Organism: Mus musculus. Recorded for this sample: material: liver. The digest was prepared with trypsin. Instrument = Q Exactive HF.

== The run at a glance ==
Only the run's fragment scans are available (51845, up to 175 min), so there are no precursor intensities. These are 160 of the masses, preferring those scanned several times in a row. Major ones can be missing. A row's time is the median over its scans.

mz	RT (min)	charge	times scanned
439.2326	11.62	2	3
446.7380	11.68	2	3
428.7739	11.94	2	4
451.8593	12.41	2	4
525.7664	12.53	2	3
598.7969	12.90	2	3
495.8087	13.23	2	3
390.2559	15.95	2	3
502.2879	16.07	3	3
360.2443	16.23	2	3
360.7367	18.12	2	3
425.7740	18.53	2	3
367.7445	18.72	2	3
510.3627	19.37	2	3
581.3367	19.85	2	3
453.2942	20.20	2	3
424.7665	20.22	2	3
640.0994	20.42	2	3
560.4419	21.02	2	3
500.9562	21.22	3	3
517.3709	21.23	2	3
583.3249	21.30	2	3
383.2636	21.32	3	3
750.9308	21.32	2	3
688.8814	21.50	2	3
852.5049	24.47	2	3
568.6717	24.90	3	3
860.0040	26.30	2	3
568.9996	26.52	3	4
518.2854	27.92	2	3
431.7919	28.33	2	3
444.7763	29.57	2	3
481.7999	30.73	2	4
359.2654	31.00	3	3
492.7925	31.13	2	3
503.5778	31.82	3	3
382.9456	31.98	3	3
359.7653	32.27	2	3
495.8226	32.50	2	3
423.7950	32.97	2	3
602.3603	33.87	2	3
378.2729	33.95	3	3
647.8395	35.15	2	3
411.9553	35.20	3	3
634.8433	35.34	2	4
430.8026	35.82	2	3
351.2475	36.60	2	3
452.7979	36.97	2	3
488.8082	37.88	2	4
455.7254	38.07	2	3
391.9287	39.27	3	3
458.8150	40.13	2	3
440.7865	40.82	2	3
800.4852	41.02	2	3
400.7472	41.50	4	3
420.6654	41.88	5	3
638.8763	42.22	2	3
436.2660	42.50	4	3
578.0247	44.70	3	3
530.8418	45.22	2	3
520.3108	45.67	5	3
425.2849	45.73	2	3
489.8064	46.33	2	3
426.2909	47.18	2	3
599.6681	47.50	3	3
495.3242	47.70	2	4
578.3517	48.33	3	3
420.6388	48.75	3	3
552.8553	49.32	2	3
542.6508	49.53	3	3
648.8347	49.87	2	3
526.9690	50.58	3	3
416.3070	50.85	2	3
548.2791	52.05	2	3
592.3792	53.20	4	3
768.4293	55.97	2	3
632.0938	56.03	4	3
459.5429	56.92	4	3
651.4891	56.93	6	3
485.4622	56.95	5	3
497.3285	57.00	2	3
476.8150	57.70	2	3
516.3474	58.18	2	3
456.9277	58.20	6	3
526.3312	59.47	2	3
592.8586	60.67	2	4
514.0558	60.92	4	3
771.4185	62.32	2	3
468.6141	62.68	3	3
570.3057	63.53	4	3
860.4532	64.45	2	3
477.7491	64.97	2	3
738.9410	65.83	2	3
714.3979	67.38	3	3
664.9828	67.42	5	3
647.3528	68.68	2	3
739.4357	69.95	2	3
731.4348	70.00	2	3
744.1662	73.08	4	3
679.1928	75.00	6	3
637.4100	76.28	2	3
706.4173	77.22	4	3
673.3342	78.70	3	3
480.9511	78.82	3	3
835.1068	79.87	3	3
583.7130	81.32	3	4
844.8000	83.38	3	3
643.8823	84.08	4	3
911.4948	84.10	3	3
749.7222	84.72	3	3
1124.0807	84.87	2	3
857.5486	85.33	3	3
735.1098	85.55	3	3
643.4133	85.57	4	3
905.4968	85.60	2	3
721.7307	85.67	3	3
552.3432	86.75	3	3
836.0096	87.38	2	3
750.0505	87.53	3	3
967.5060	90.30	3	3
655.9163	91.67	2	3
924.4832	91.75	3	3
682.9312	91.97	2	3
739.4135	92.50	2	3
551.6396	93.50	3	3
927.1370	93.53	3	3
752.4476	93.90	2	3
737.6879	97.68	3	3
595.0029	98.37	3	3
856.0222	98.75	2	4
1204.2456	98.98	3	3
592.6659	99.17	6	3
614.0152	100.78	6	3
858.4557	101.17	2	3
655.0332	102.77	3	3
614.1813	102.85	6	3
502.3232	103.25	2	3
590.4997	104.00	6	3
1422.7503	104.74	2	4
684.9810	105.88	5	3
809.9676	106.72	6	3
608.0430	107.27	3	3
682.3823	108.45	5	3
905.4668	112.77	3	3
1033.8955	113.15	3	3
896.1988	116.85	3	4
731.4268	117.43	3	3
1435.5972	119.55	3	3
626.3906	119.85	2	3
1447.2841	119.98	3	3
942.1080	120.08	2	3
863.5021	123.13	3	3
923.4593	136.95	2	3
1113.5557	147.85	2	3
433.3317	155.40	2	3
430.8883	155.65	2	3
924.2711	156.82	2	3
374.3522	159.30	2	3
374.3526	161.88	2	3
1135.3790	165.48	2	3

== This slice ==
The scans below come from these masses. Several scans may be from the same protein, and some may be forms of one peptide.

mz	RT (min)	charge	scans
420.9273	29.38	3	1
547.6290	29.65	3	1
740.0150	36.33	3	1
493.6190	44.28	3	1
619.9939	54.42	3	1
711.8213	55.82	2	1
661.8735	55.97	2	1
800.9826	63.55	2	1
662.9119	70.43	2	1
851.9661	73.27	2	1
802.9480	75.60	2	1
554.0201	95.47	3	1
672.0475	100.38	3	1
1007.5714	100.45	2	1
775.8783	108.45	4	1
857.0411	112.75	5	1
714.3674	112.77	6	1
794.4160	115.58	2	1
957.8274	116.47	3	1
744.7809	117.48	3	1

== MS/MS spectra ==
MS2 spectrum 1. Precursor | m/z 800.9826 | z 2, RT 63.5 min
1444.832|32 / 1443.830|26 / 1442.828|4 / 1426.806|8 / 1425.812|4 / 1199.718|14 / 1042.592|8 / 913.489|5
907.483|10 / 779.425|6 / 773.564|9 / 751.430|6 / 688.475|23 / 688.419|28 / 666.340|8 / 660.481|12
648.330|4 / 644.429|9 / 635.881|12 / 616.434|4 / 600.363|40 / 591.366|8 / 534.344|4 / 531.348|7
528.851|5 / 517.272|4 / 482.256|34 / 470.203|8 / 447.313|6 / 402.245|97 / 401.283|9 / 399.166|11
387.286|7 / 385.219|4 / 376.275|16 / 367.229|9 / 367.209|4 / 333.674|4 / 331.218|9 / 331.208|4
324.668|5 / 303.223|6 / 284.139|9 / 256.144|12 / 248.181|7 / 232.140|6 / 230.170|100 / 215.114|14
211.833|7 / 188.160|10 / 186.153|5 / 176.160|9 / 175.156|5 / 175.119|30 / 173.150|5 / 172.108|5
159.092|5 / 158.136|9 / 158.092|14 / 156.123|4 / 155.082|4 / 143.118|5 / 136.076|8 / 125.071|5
Sequence: (+229.16)-TK(+229.16)LPWDAVGR
How sure: 99%
Other contenders: none
Assigned peaks: y1 (175.119) | y2 (232.140) | y3 (331.208) | y4 (402.245) | y5 (517.272) | y8 (913.489) | b1 (331.218) | b2 (688.475) | b6 (1199.718) | b6(2+) (600.363) | b7(2+) (635.881) | y1-NH3 (158.092) | y2-NH3 (215.114) | y4-NH3 (385.219) | a1 (303.223) | a2 (660.481) | a3 (773.564) | internal PWD (399.166) | internal PWDA (470.203) | Imm-W (159.092) | tag ion (230.170)
Likely also present: (+229.16)-HDPSLQPWSASYDPGSAK(+229.16) (3+), giving y1 (376.275) | y2 (447.313) | b2 (482.256) | y3 (534.344) | y4 (591.366) | b4 (666.340) | y5 (688.419) | b5 (779.425) | b6 (907.483)

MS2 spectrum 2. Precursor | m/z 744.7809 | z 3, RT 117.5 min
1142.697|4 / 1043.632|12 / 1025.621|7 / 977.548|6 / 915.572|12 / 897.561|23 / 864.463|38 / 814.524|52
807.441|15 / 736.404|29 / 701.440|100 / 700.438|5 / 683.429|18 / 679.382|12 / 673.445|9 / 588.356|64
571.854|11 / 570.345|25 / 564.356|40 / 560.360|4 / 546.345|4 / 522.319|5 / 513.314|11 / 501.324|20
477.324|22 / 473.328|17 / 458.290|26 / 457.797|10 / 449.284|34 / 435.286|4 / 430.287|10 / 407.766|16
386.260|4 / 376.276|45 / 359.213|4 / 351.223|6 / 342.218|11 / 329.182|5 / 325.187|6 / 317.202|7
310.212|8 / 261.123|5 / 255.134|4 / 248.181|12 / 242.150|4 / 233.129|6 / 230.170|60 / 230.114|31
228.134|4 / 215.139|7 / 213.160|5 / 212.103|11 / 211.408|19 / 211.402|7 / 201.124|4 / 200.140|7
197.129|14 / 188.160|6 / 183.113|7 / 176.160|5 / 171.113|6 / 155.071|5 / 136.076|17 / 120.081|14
Sequence: (+229.16)-SIASLLTQVLLGAGDSTK(+229.16)
How sure: 99%
Other contenders: none
Assigned peaks: y1 (376.276) | y2 (477.324) | y3 (564.356) | y4 (679.382) | y5 (736.404) | y6 (807.441) | y7 (864.463) | y8 (977.548) | b1 (317.202) | b2 (430.287) | b3 (501.324) | b4 (588.356) | b5 (701.440) | b6 (814.524) | b7 (915.572) | b8 (1043.632) | b9 (1142.697) | y3-H2O (546.345) | b4-H2O (570.345) | b5-H2O (683.429) | b7-H2O (897.561) | b8-H2O (1025.621) | a3 (473.328) | a4 (560.360) | a5 (673.445) | internal LG (171.113) | internal SL-H2O (183.113) | internal LT-H2O (197.129) | internal QV-CO (200.140) | internal SL (201.124) | internal TQ-H2O (212.103) | internal VL (213.160) | internal LT (215.139) | internal QV (228.134) | internal TQ (230.114) | internal LGA (242.150) | internal TQV (329.182) | tag ion (230.170)

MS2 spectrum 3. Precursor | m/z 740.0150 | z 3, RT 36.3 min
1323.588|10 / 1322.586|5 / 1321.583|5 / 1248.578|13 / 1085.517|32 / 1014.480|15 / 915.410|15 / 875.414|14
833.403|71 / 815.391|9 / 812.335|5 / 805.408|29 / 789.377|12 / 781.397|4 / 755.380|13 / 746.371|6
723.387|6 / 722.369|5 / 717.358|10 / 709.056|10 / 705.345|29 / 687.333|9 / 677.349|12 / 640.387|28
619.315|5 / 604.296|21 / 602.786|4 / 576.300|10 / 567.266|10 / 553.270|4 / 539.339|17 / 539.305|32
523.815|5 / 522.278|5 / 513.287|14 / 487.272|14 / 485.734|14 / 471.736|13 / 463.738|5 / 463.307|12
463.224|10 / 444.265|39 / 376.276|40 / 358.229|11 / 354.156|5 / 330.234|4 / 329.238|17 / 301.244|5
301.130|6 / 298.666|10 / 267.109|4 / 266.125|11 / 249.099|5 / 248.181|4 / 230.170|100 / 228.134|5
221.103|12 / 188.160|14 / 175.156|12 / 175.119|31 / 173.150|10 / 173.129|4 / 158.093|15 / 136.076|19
Sequence: (+229.16)-VDC(+57.02)TQHYAVC(+57.02)SEHQVR
How sure: 99%
Other contenders: none
Assigned peaks: y1 (175.119) | y4 (539.305) | y6 (755.380) | y7 (915.410) | y8 (1014.480) | y9 (1085.517) | y10 (1248.578) | b1 (329.238) | b2 (444.265) | b3 (604.296) | b4 (705.345) | b5 (833.403) | b6(2+) (485.734) | b7(2+) (567.266) | b8(2+) (602.786) | y1-NH3 (158.093) | y4-NH3 (522.278) | b4-H2O (687.333) | b5-H2O (815.391) | a1 (301.244) | a3 (576.300) | a4 (677.349) | a5 (805.408) | internal QV (228.134) | internal EH-H2O (249.099) | internal QH (266.125) | internal EH (267.109) | internal HY (301.130) | Imm-Y (136.076) | tag ion (230.170)

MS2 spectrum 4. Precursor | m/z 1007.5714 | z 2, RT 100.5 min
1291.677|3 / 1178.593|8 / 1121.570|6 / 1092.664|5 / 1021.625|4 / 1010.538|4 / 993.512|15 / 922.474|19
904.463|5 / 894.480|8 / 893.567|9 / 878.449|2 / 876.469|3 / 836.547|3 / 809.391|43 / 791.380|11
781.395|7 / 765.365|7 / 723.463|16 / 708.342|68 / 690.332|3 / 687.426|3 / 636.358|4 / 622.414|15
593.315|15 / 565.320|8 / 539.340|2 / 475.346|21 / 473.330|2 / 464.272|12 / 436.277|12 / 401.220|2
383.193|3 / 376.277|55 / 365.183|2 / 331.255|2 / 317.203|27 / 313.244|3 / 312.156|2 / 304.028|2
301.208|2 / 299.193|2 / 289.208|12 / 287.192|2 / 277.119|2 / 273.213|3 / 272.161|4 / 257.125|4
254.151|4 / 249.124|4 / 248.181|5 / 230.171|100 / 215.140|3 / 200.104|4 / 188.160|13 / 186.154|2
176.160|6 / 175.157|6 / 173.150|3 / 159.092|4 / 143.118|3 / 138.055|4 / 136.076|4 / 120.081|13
Sequence: (+229.16)-SFEDTIAQGITFVK(+229.16)
How sure: 99%
Other contenders: none
Assigned peaks: y1 (376.277) | y2 (475.346) | y3 (622.414) | y4 (723.463) | y5 (836.547) | y6 (893.567) | y7 (1021.625) | y8 (1092.664) | b1 (317.203) | b2 (464.272) | b3 (593.315) | b4 (708.342) | b5 (809.391) | b6 (922.474) | b7 (993.512) | b8 (1121.570) | b9 (1178.593) | b10 (1291.677) | b4-H2O (690.332) | b5-H2O (791.380) | b6-H2O (904.463) | a1 (289.208) | a2 (436.277) | a3 (565.320) | a5 (781.395) | a6 (894.480) | internal AQ (200.104) | internal TI (215.140) | internal TF (249.124) | internal GIT-H2O (254.151) | internal AQG (257.125) | internal GIT (272.161) | internal FE (277.119) | Imm-F (120.081) | tag ion (230.171)

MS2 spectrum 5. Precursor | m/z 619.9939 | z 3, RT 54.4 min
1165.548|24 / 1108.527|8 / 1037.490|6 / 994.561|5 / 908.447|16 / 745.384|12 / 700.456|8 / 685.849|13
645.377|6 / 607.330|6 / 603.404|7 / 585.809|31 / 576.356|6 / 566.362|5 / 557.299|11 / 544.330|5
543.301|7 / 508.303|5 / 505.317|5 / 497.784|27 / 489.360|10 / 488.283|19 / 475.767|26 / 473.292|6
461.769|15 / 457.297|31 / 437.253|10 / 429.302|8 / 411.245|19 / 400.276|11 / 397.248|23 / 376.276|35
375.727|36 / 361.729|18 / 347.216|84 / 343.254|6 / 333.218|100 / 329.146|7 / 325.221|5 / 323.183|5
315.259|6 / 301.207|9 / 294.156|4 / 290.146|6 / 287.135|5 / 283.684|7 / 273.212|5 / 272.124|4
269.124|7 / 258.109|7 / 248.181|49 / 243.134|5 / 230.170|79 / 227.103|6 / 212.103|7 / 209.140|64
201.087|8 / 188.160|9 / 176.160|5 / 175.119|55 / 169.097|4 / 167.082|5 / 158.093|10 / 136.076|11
Sequence: (+229.16)-IGGHRAEYGAEALER
How sure: 75%
Other contenders: something else (prob. 25%)
Assigned peaks: y1 (175.119) | y4 (488.283) | y7 (745.384) | y8 (908.447) | y9 (1037.490) | y10 (1108.527) | b1 (343.254) | b2 (400.276) | b3 (457.297) | b8(2+) (557.299) | b9(2+) (585.809) | b11(2+) (685.849) | y1-NH3 (158.093) | y2-NH3 (287.135) | a1 (315.259) | a3 (429.302) | internal GAE (258.109) | internal AEA (272.124) | internal GAEA (329.146) | Imm-Y (136.076) | tag ion (230.170)

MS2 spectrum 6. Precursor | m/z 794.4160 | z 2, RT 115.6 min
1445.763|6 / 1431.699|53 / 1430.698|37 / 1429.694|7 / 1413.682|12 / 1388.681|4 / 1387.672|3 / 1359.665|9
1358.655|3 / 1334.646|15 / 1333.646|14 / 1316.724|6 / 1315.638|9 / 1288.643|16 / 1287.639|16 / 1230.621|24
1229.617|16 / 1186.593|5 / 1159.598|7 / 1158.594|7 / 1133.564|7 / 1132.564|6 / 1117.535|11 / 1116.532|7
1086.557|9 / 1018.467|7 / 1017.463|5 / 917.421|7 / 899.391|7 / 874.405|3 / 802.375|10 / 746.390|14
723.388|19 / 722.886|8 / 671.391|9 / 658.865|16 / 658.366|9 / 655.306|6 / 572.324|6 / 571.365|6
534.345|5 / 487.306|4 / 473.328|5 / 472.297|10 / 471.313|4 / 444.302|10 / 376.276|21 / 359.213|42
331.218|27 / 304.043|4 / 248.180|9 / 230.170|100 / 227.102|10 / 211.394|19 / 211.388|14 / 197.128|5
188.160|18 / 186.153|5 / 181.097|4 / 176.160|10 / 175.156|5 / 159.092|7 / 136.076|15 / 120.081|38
Sequence: (+229.16)-EIVTNFLAGFEP and a sodium ion in place of a proton (+21.982 Da), position not fixed by the fragments
How sure: 30%
Other contenders: something else (prob. 70%)
Assigned peaks: y6 (655.306) | y7 (802.375) | y9 (1017.463) | y10 (1116.532) | y11 (1229.617) | b1 (359.213) | b2 (472.297) | b3 (571.365) | y8-NH3 (899.391) | a1 (331.218) | a2 (444.302) | Imm-F (120.081) | tag ion (230.170) | y11+i (1230.621)

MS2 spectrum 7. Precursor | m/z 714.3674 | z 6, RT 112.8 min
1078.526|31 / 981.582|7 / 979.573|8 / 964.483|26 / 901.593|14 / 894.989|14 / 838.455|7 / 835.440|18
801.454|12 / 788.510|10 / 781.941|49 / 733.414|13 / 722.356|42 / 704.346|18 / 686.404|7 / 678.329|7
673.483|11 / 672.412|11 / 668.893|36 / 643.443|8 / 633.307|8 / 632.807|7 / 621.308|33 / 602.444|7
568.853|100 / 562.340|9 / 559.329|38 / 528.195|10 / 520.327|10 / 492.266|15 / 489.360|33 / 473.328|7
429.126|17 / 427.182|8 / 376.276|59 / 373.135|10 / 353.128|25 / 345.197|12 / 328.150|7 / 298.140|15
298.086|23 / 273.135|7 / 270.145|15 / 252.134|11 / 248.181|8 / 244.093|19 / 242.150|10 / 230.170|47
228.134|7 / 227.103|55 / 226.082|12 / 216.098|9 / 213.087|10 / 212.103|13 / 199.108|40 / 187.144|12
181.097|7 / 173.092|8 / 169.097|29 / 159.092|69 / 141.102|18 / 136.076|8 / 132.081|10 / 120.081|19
Sequence: (+229.16)-DFETLENWMLQTLNEEPATPEPEAEPPRAPELK(+229.16) via the M+1 peak
How sure: 85%
Other contenders: something else (prob. 15%)
Assigned peaks: y1 (376.276) | y2 (489.360) | y7(2+) (520.327) | y8(2+) (568.853) | y10(2+) (668.893) | y11(2+) (733.414) | y12(2+) (781.941) | y14(2+) (894.989) | b1 (345.197) | b2 (492.266) | b3 (621.308) | b4 (722.356) | b5 (835.440) | b6 (964.483) | b7 (1078.526) | b4-H2O (704.346) | internal PA-CO (141.102) | internal PA (169.097) | internal AT (173.092) | internal TP-H2O (181.097) | internal TP (199.108) | internal EN-CO (216.098) | internal EN-H2O (226.082) | internal EP (227.103) | internal LN (228.134) | internal LQ (242.150) | internal EN (244.093) | internal PAT-H2O (252.134) | internal PAT (270.145) | internal EPA (298.140) | internal TPE (328.150) | internal NEE (373.135) | internal EEPA (427.182) | Imm-F (120.081) | Imm-W (159.092) | tag ion (230.170)

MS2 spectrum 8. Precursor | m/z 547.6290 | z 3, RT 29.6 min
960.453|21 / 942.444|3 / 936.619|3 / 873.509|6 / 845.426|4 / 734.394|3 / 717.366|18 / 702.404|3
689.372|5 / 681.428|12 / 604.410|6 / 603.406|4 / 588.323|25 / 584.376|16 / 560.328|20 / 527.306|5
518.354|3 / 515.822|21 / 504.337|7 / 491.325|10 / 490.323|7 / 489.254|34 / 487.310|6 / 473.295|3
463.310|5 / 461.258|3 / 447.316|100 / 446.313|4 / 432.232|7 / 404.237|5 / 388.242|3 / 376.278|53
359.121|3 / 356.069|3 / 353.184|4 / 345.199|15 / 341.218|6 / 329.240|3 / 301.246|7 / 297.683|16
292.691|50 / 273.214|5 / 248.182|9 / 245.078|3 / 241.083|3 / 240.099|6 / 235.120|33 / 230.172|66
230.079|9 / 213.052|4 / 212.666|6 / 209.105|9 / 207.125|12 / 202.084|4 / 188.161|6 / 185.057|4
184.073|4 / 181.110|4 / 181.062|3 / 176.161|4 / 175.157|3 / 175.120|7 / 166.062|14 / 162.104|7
Sequence: (+229.16)-DSGVEQDPHAK(+229.16)
How sure: 99%
Other contenders: none
Assigned peaks: y1 (376.278) | y2 (447.316) | y3 (584.376) | y3(2+) (292.691) | y4 (681.428) | y4(2+) (341.218) | b1 (345.199) | b2 (432.232) | b3 (489.254) | b4 (588.323) | b5 (717.366) | b6 (845.426) | b7 (960.453) | b7-H2O (942.444) | a2 (404.237) | a3 (461.258) | a4 (560.328) | a5 (689.372) | internal HA-CO (181.110) | internal PH-CO (207.125) | internal HA (209.105) | internal PH (235.120) | tag ion (230.172)

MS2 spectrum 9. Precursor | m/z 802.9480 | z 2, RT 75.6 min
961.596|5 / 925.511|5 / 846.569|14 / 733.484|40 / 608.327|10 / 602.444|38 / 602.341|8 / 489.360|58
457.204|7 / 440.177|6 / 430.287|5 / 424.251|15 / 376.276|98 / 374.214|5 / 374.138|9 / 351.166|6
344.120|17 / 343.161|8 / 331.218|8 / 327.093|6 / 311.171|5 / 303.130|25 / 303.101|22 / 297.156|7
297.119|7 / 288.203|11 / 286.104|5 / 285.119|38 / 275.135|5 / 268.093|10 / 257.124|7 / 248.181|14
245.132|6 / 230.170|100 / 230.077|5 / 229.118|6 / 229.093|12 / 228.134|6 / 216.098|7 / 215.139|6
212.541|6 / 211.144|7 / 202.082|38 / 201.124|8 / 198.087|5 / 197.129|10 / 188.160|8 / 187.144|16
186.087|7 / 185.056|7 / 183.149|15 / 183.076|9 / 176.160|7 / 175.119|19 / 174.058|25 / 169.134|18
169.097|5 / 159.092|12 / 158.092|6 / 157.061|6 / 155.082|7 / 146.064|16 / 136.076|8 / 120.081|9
Sequence: not identified

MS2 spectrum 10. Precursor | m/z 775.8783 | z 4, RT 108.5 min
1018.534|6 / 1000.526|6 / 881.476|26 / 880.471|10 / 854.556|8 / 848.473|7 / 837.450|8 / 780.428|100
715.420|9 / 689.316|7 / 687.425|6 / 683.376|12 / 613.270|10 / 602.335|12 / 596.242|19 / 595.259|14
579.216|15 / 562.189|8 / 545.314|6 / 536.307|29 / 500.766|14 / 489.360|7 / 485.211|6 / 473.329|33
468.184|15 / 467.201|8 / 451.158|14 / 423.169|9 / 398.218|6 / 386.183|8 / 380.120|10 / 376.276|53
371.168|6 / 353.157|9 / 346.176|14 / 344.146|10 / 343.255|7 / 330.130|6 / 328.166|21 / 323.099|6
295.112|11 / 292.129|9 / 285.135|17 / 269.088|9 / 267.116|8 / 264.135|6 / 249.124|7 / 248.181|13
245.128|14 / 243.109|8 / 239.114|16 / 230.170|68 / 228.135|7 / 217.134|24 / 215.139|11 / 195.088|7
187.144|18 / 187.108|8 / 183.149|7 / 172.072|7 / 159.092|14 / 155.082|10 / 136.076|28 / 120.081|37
Sequence: QAGNNQPFTLDDVQYMIFHTPFC(+57.02)K(+229.16)
How sure: 90%
Other contenders: none
Assigned peaks: y1 (376.276) | y2 (536.307) | y3 (683.376) | y4 (780.428) | y5 (881.476) | y6 (1018.534) | b4 (371.168) | b5 (485.211) | b6 (613.270) | y6-H2O (1000.526) | y6-H2O(2+) (500.766) | b3-H2O (239.114) | b4-H2O (353.157) | b5-H2O (467.201) | b5-NH3 (468.184) | b6-H2O (595.259) | b6-NH3 (596.242) | internal GN (172.072) | internal TL-CO (187.144) | internal TL (215.139) | internal PF-CO (217.134) | internal VQ (228.135) | internal NQ (243.109) | internal PF (245.128) | internal FT (249.124) | internal QY-CO (264.135) | internal YM-CO (267.116) | internal FH (285.135) | internal QY (292.129) | internal YM (295.112) | internal PFT-H2O (328.166) | internal DDV (330.130) | internal LDD (344.146) | internal PFT (346.176) | internal FHT (386.183) | internal IFH (398.218) | internal QYM (423.169) | internal PFTLDD (689.316) | Imm-F (120.081) | Imm-Y (136.076) | tag ion (230.170)

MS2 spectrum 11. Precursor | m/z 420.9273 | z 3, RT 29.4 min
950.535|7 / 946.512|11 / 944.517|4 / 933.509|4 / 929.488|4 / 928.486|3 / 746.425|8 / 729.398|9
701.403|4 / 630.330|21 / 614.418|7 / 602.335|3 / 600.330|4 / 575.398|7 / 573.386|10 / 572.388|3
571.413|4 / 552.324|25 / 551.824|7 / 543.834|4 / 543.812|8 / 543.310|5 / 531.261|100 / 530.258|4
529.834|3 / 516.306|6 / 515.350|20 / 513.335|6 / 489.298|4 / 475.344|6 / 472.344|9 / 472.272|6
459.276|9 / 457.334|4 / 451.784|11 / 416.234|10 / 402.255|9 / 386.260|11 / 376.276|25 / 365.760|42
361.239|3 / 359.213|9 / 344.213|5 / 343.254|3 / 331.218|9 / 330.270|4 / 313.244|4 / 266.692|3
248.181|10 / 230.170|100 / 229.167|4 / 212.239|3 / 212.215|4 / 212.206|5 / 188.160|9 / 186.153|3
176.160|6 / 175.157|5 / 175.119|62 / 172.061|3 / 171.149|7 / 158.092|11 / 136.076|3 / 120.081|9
Sequence: (+229.16)-EGDVVK(+229.16)R
How sure: 99%
Other contenders: none
Assigned peaks: y1 (175.119) | y2(2+) (266.692) | y4(2+) (365.760) | y6(2+) (451.784) | b1 (359.213) | b2 (416.234) | b3 (531.261) | b4 (630.330) | b5 (729.398) | b6(2+) (543.834) | y1-NH3 (158.092) | y2-NH3 (515.350) | y3-NH3 (614.418) | a1 (331.218) | a4 (602.335) | a5 (701.403) | internal VK(+229.16) (457.334) | tag ion (230.170)

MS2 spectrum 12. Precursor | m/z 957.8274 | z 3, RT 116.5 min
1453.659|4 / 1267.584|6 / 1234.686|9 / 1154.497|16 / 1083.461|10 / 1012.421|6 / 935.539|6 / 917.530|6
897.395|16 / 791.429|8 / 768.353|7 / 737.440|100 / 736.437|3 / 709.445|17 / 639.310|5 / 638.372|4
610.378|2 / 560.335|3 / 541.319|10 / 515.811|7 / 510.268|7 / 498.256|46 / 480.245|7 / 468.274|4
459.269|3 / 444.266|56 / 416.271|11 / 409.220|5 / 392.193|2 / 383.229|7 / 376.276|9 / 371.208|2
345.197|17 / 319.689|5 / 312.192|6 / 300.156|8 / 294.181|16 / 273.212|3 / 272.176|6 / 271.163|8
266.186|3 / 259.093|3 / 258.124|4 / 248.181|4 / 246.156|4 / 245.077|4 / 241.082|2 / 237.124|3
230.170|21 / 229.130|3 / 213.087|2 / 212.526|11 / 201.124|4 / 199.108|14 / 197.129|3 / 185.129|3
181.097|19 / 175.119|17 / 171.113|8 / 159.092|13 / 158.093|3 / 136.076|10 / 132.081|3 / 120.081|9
Sequence: (+229.16)-DVPPVPTLADIAWIAADEEETYAR
How sure: 99%
Other contenders: none
Assigned peaks: y1 (175.119) | y2 (246.156) | y3 (409.220) | y4 (510.268) | y5 (639.310) | y6 (768.353) | y7 (897.395) | y8 (1012.421) | y9 (1083.461) | y10 (1154.497) | y11 (1267.584) | y12 (1453.659) | b1 (345.197) | b2 (444.266) | b3 (541.319) | b4 (638.372) | b5 (737.440) | b7 (935.539) | b10 (1234.686) | y1-NH3 (158.093) | y2-NH3 (229.130) | y3-NH3 (392.193) | b7-H2O (917.530) | a2 (416.271) | a4 (610.378) | a5 (709.445) | internal PT-CO (171.113) | internal PT-H2O (181.097) | internal LA (185.129) | internal VP (197.129) | internal PT (199.108) | internal EE-H2O (241.082) | internal DE (245.077) | internal AW (258.124) | internal EE (259.093) | internal VPP (294.181) | internal LAD (300.156) | internal PTL (312.192) | internal IAW (371.208) | internal PTLA (383.229) | internal PTLAD (498.256) | Imm-Y (136.076) | Imm-W (159.092) | tag ion (230.170)

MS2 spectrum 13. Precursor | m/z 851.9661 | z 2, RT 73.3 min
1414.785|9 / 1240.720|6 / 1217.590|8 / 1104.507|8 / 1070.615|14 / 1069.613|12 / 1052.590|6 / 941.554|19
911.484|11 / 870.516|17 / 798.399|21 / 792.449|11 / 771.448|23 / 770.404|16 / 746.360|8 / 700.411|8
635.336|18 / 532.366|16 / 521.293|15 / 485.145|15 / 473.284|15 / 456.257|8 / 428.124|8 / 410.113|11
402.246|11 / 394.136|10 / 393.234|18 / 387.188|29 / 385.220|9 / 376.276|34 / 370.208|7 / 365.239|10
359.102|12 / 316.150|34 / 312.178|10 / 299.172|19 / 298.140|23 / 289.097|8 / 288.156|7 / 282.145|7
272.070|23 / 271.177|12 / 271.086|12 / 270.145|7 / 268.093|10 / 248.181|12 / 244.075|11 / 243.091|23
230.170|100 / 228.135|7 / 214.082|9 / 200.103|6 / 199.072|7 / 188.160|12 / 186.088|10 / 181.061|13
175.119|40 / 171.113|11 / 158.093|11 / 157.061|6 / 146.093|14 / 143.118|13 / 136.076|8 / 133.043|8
Sequence: (+229.16)-YQNYIMEGVK(+229.16)
How sure: 99%
Other contenders: none
Assigned peaks: y1 (376.276) | y3 (532.366) | y5 (792.449) | b1 (393.234) | b2 (521.293) | b3 (635.336) | b4 (798.399) | b5 (911.484) | a1 (365.239) | a4 (770.404) | Imm-Y (136.076) | tag ion (230.170)

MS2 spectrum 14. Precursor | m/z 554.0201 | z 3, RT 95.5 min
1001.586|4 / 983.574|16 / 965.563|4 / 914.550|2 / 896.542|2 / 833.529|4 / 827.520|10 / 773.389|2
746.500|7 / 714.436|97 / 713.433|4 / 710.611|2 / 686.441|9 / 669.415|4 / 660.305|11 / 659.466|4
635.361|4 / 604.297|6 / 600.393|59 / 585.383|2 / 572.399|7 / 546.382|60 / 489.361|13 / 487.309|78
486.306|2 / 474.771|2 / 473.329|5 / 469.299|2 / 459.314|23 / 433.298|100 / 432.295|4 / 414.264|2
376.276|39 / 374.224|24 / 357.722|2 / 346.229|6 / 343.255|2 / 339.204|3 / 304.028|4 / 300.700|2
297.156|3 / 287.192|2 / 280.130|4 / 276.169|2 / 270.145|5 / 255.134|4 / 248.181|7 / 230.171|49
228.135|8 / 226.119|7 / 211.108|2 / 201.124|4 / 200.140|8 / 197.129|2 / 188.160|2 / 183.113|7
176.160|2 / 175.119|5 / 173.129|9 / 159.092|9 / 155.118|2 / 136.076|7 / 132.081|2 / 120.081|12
Sequence: (+229.16)-GSIINISSIIGK(+229.16)
How sure: 99%
Other contenders: none
Assigned peaks: y1 (376.276) | y2 (433.298) | y3 (546.382) | y4 (659.466) | y5 (746.500) | y6 (833.529) | b1 (287.192) | b2 (374.224) | b3 (487.309) | b4 (600.393) | b5 (714.436) | b6 (827.520) | b7 (914.550) | b8 (1001.586) | b3-H2O (469.299) | b7-H2O (896.542) | b8-H2O (983.574) | a2 (346.229) | a3 (459.314) | a4 (572.399) | a5 (686.441) | internal SI-CO (173.129) | internal SI-H2O (183.113) | internal IN-CO (200.140) | internal SI (201.124) | internal IN (228.135) | tag ion (230.171)

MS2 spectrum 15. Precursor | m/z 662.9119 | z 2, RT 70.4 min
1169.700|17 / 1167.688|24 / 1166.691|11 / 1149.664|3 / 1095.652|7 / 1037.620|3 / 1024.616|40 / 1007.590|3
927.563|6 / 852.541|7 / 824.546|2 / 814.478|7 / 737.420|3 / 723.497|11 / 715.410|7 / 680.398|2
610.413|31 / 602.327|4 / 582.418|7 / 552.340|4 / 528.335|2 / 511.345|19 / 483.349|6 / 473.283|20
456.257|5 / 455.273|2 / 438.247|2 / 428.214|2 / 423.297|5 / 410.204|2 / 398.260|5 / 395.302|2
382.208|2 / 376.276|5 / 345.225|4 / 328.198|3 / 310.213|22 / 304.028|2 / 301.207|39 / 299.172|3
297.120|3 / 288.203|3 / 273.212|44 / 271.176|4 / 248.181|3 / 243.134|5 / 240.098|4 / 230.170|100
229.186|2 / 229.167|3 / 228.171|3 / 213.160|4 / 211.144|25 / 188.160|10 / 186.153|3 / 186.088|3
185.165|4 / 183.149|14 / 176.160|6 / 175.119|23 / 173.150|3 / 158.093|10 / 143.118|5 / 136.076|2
Sequence: (+229.16)-APLVLEQGLR
How sure: 99%
Other contenders: none
Assigned peaks: y1 (175.119) | y2 (288.203) | y3 (345.225) | y4 (473.283) | y5 (602.327) | y6 (715.410) | y7 (814.478) | y8 (927.563) | y9 (1024.616) | b1 (301.207) | b2 (398.260) | b3 (511.345) | b4 (610.413) | b5 (723.497) | b6 (852.541) | b8 (1037.620) | y1-NH3 (158.093) | y2-NH3 (271.176) | y3-NH3 (328.198) | y4-H2O (455.273) | y4-NH3 (456.257) | y9-NH3 (1007.590) | a1 (273.212) | a3 (483.349) | a4 (582.418) | a6 (824.546) | internal PL-CO (183.149) | internal LV-CO (185.165) | internal QG (186.088) | internal PL (211.144) | internal LV (213.160) | internal LE (243.134) | internal QGL (299.172) | internal PLV (310.213) | internal PLVL (423.297) | internal LEQG (428.214) | internal PLVLE (552.340) | internal PLVLEQ (680.398) | tag ion (230.170)

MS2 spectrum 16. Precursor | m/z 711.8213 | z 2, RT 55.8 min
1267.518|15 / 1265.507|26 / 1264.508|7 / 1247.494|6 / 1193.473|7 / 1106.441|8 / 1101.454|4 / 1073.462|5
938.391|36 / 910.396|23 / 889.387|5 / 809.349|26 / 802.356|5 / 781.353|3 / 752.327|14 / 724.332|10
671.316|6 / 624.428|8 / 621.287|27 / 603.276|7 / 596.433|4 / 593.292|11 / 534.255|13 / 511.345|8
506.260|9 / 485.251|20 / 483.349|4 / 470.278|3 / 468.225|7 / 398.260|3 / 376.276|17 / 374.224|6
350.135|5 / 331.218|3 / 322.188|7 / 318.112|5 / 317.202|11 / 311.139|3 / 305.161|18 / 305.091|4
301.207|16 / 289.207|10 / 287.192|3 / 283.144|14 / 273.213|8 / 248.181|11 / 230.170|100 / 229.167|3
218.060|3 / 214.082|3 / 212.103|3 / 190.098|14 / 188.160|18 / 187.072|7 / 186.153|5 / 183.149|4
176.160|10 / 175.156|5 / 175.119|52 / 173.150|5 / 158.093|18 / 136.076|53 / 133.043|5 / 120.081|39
Sequence: (+229.16)-SGC(+57.02)SMGEYFR
How sure: 99%
Other contenders: none
Assigned peaks: y1 (175.119) | y2 (322.188) | y3 (485.251) | y5 (671.316) | y6 (802.356) | y7 (889.387) | y9 (1106.441) | b1 (317.202) | b2 (374.224) | b3 (534.255) | b4 (621.287) | b5 (752.327) | b6 (809.349) | b7 (938.391) | b8 (1101.454) | y1-NH3 (158.093) | y2-NH3 (305.161) | y3-NH3 (468.225) | b4-H2O (603.276) | a1 (289.207) | a3 (506.260) | a4 (593.292) | a5 (724.332) | a6 (781.353) | a7 (910.396) | a8 (1073.462) | internal GE (187.072) | internal GC(+57.02) (218.060) | internal YF-CO (283.144) | internal GC(+57.02)S (305.091) | internal YF (311.139) | internal MGE (318.112) | internal GEY (350.135) | Imm-F (120.081) | Imm-C(cam) (133.043) | Imm-Y (136.076) | tag ion (230.170)

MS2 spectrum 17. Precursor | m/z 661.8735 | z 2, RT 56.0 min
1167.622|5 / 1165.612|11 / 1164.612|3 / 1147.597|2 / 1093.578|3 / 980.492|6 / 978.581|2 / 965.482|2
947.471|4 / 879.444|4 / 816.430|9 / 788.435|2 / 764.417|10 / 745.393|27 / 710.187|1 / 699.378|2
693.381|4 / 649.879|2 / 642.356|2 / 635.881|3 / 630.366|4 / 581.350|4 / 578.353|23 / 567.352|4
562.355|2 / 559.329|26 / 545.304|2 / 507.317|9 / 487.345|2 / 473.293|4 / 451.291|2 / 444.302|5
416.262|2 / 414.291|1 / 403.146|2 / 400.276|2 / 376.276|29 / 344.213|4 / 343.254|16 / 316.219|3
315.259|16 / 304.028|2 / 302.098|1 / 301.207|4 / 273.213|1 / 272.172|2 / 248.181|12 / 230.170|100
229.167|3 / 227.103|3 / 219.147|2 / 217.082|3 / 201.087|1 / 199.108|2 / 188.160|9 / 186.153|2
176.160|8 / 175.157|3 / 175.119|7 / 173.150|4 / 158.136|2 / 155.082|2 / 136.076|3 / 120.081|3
Sequence: (+229.16)-LTDADAMK(+229.16)
How sure: 99%
Other contenders: none
Assigned peaks: y1 (376.276) | y2 (507.317) | y3 (578.353) | y4 (693.381) | y5 (764.417) | y6 (879.444) | y7 (980.492) | b1 (343.254) | b2 (444.302) | b3 (559.329) | b4 (630.366) | b5 (745.393) | b6 (816.430) | b7 (947.471) | a1 (315.259) | a6 (788.435) | internal TD (217.082) | internal DAD (302.098) | internal TDAD (403.146) | tag ion (230.170)

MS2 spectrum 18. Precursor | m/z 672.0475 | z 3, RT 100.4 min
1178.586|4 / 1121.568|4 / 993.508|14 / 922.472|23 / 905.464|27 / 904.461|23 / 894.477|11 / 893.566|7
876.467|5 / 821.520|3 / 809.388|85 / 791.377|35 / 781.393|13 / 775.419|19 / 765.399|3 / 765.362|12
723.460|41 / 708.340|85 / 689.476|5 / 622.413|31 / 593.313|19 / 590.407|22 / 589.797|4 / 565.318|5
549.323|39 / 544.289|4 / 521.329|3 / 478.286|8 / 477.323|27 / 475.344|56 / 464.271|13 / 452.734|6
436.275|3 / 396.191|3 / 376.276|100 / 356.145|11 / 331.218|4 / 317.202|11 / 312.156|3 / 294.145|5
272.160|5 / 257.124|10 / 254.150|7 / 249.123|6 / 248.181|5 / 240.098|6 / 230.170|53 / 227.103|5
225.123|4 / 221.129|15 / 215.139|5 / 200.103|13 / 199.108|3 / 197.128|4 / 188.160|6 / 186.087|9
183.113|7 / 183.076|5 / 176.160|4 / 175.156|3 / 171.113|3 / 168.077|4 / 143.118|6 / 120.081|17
Same neutral mass as scan 4, in a different charge state and at about the same time. Shared peaks include scan 4's b7, b8, b9, y1, y2, y3, y4 and y6.
Sequence: (+229.16)-SFEDTIAQGITFVK(+229.16)
How sure: 99%
Other contenders: none
Assigned peaks: y1 (376.276) | y2 (475.344) | y3 (622.413) | y4 (723.460) | y6 (893.566) | b1 (317.202) | b2 (464.271) | b3 (593.313) | b4 (708.340) | b5 (809.388) | b6 (922.472) | b7 (993.508) | b8 (1121.568) | b9 (1178.586) | b5-H2O (791.377) | b6-H2O (904.461) | a2 (436.275) | a3 (565.318) | a5 (781.393) | a6 (894.477) | internal GI-CO (143.118) | internal GI (171.113) | internal QG (186.087) | internal TI-H2O (197.128) | internal AQ (200.103) | internal TI (215.139) | internal TF-CO (221.129) | internal TF (249.123) | internal GIT-H2O (254.150) | internal AQG (257.124) | internal GIT (272.160) | Imm-F (120.081) | tag ion (230.170)

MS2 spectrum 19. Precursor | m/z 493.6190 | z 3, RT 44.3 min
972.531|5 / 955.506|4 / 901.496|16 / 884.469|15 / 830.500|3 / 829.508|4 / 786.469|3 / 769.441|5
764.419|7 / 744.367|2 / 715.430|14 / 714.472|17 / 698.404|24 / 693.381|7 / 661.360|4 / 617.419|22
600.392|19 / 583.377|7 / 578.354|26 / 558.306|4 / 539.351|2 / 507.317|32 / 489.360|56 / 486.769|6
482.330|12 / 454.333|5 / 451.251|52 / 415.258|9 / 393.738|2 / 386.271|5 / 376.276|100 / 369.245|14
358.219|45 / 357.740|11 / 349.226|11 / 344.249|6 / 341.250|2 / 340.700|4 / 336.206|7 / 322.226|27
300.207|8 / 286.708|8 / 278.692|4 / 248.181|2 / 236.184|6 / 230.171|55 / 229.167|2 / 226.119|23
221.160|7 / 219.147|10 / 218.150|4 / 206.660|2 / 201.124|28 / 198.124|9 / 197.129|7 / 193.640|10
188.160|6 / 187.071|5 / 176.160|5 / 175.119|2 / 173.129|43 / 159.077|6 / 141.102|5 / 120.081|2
Against scan 17, the neutral mass is about 156.10 Da heavier. Shared peaks include that scan's y1, y2, y3, y4 and y5. Shifted by that mass: that scan's b3 to 715.430 (b4 here), b4 to 786.469 (b5 here), b5 to 901.496 (b6 here), b6 to 972.531 (b7 here).
Sequence: (+229.16)-RLTDADAMK(+229.16)
How sure: 99%
Other contenders: none
Assigned peaks: y1 (376.276) | y2 (507.317) | y3 (578.354) | y4 (693.381) | y5 (764.419) | b1 (386.271) | b1(2+) (193.640) | b4 (715.430) | b4(2+) (358.219) | b5 (786.469) | b5(2+) (393.738) | b6 (901.496) | b6(2+) (451.251) | b7 (972.531) | b7(2+) (486.769) | b2-NH3 (482.330) | b3-NH3 (583.377) | b4-NH3 (698.404) | b5-NH3 (769.441) | b6-NH3 (884.469) | b7-NH3 (955.506) | internal DA-CO (159.077) | internal DA (187.071) | tag ion (230.171)

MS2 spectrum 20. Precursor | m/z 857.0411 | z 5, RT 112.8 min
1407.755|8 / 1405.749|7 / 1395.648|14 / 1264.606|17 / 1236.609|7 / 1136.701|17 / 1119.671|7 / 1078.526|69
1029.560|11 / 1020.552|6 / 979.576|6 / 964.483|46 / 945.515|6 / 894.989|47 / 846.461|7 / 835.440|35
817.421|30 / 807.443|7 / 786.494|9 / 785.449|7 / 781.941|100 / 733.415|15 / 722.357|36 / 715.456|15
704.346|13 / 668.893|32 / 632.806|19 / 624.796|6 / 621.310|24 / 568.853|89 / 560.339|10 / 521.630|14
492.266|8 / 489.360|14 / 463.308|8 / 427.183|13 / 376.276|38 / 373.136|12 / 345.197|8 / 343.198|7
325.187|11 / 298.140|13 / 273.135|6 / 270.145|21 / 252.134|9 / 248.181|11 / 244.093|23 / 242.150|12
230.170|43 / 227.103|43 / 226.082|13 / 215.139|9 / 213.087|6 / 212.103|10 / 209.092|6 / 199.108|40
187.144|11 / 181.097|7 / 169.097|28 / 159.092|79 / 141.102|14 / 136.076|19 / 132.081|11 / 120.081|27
Sequence: (+229.16)-DFETLENWMLQTLNEEPATPEPEAEPPRAPELK(+229.16) via the M+1 peak
How sure: 90%
Other contenders: (+229.16)-DFETLENWMLQTLN(+0.98)EEPATPEPEAEPPRAPELK(+229.16) (prob. 5%)
Assigned peaks, taking the likeliest candidate: y1 (376.276) | y2 (489.360) | y4 (715.456) | y5 (786.494) | y8 (1136.701) | y8(2+) (568.853) | y10(2+) (668.893) | y11(2+) (733.415) | y12(2+) (781.941) | y12(3+) (521.630) | y13(2+) (846.461) | y14(2+) (894.989) | y15(2+) (945.515) | y17(2+) (1029.560) | b1 (345.197) | b2 (492.266) | b3 (621.310) | b4 (722.357) | b5 (835.440) | b6 (964.483) | b7 (1078.526) | b8 (1264.606) | b9 (1395.648) | y8-NH3 (1119.671) | y8-NH3(2+) (560.339) | y17-H2O(2+) (1020.552) | b4-H2O (704.346) | a5 (807.443) | a8 (1236.609) | internal PA-CO (141.102) | internal PA (169.097) | internal TP-H2O (181.097) | internal TL-CO (187.144) | internal TP (199.108) | internal EP-H2O (209.092) | internal TL (215.139) | internal EN-H2O (226.082) | internal EP (227.103) | internal LQ (242.150) | internal EN (244.093) | internal PAT-H2O (252.134) | internal PAT (270.145) | internal EPA (298.140) | internal LQT-H2O (325.187) | internal LQT (343.198) | internal NEE (373.136) | internal EEPA (427.183) | Imm-F (120.081) | Imm-W (159.092) | tag ion (230.170)

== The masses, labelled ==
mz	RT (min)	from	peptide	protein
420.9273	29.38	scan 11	(+229.16)-EGDVVK(+229.16)R	Atp5f1a
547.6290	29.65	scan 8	(+229.16)-DSGVEQDPHAK(+229.16)	Txndc5
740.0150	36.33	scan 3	(+229.16)-VDC(+57.02)TQHYAVC(+57.02)SEHQVR	Txndc5
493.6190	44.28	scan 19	(+229.16)-RLTDADAMK(+229.16)	Atp5f1a
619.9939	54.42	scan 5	(+229.16)-IGGHRAEYGAEALER (uncertain)	-
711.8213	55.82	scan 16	(+229.16)-SGC(+57.02)SMGEYFR	Atp5f1a
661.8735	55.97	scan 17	(+229.16)-LTDADAMK(+229.16)	Atp5f1a
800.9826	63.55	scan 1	(+229.16)-TK(+229.16)LPWDAVGR	Hmgcs2
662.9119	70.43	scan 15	(+229.16)-APLVLEQGLR	Hmgcs2
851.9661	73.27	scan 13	(+229.16)-YQNYIMEGVK(+229.16)	Rnf114
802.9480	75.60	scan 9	unknown	-
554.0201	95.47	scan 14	(+229.16)-GSIINISSIIGK(+229.16)	Hsd17b8
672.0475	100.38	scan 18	(+229.16)-SFEDTIAQGITFVK(+229.16)	Txndc5
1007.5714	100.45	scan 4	(+229.16)-SFEDTIAQGITFVK(+229.16)	Txndc5
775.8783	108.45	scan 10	QAGNNQPFTLDDVQYMIFHTPFC(+57.02)K(+229.16)	Hmgcs2
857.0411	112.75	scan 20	(+229.16)-DFETLENWMLQTLNEEPATPEPEAEPPRAPELK(+229.16) via the M+1 peak	Txndc5
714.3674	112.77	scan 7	(+229.16)-DFETLENWMLQTLNEEPATPEPEAEPPRAPELK(+229.16) via the M+1 peak	Txndc5
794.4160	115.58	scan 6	(+229.16)-EIVTNFLAGFEP and a sodium ion in place of a proton (+21.982 Da), position not fixed by the fragments (only a guess)	Atp5f1a, if the peptide is right
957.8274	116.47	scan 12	(+229.16)-DVPPVPTLADIAWIAADEEETYAR	Mtfr1l
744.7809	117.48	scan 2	(+229.16)-SIASLLTQVLLGAGDSTK(+229.16)	Serping1

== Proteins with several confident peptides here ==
- Scans 1, 10 and 15: 3 peptides of Hydroxymethylglutaryl-CoA synthase, mitochondrial (Hmgcs2, P54869). These scans cover residues 117-126, 222-231 and 283-306 of its 508 residues.
- Scans 3, 4, 7, 8, 18 and 20: 4 peptides of Thioredoxin domain-containing protein 5 (Txndc5, Q91W90). These scans cover residues 39-49, 142-174, 231-246 and 316-329 of its 417 residues.
- Scans 11, 16, 17 and 19: 4 peptides of ATP synthase F(1) complex subunit alpha, mitochondrial (Atp5f1a, Q03265). These scans cover residues 127-133, 262-270 and 292-301 of its 553 residues. Scan 6 may belong here too.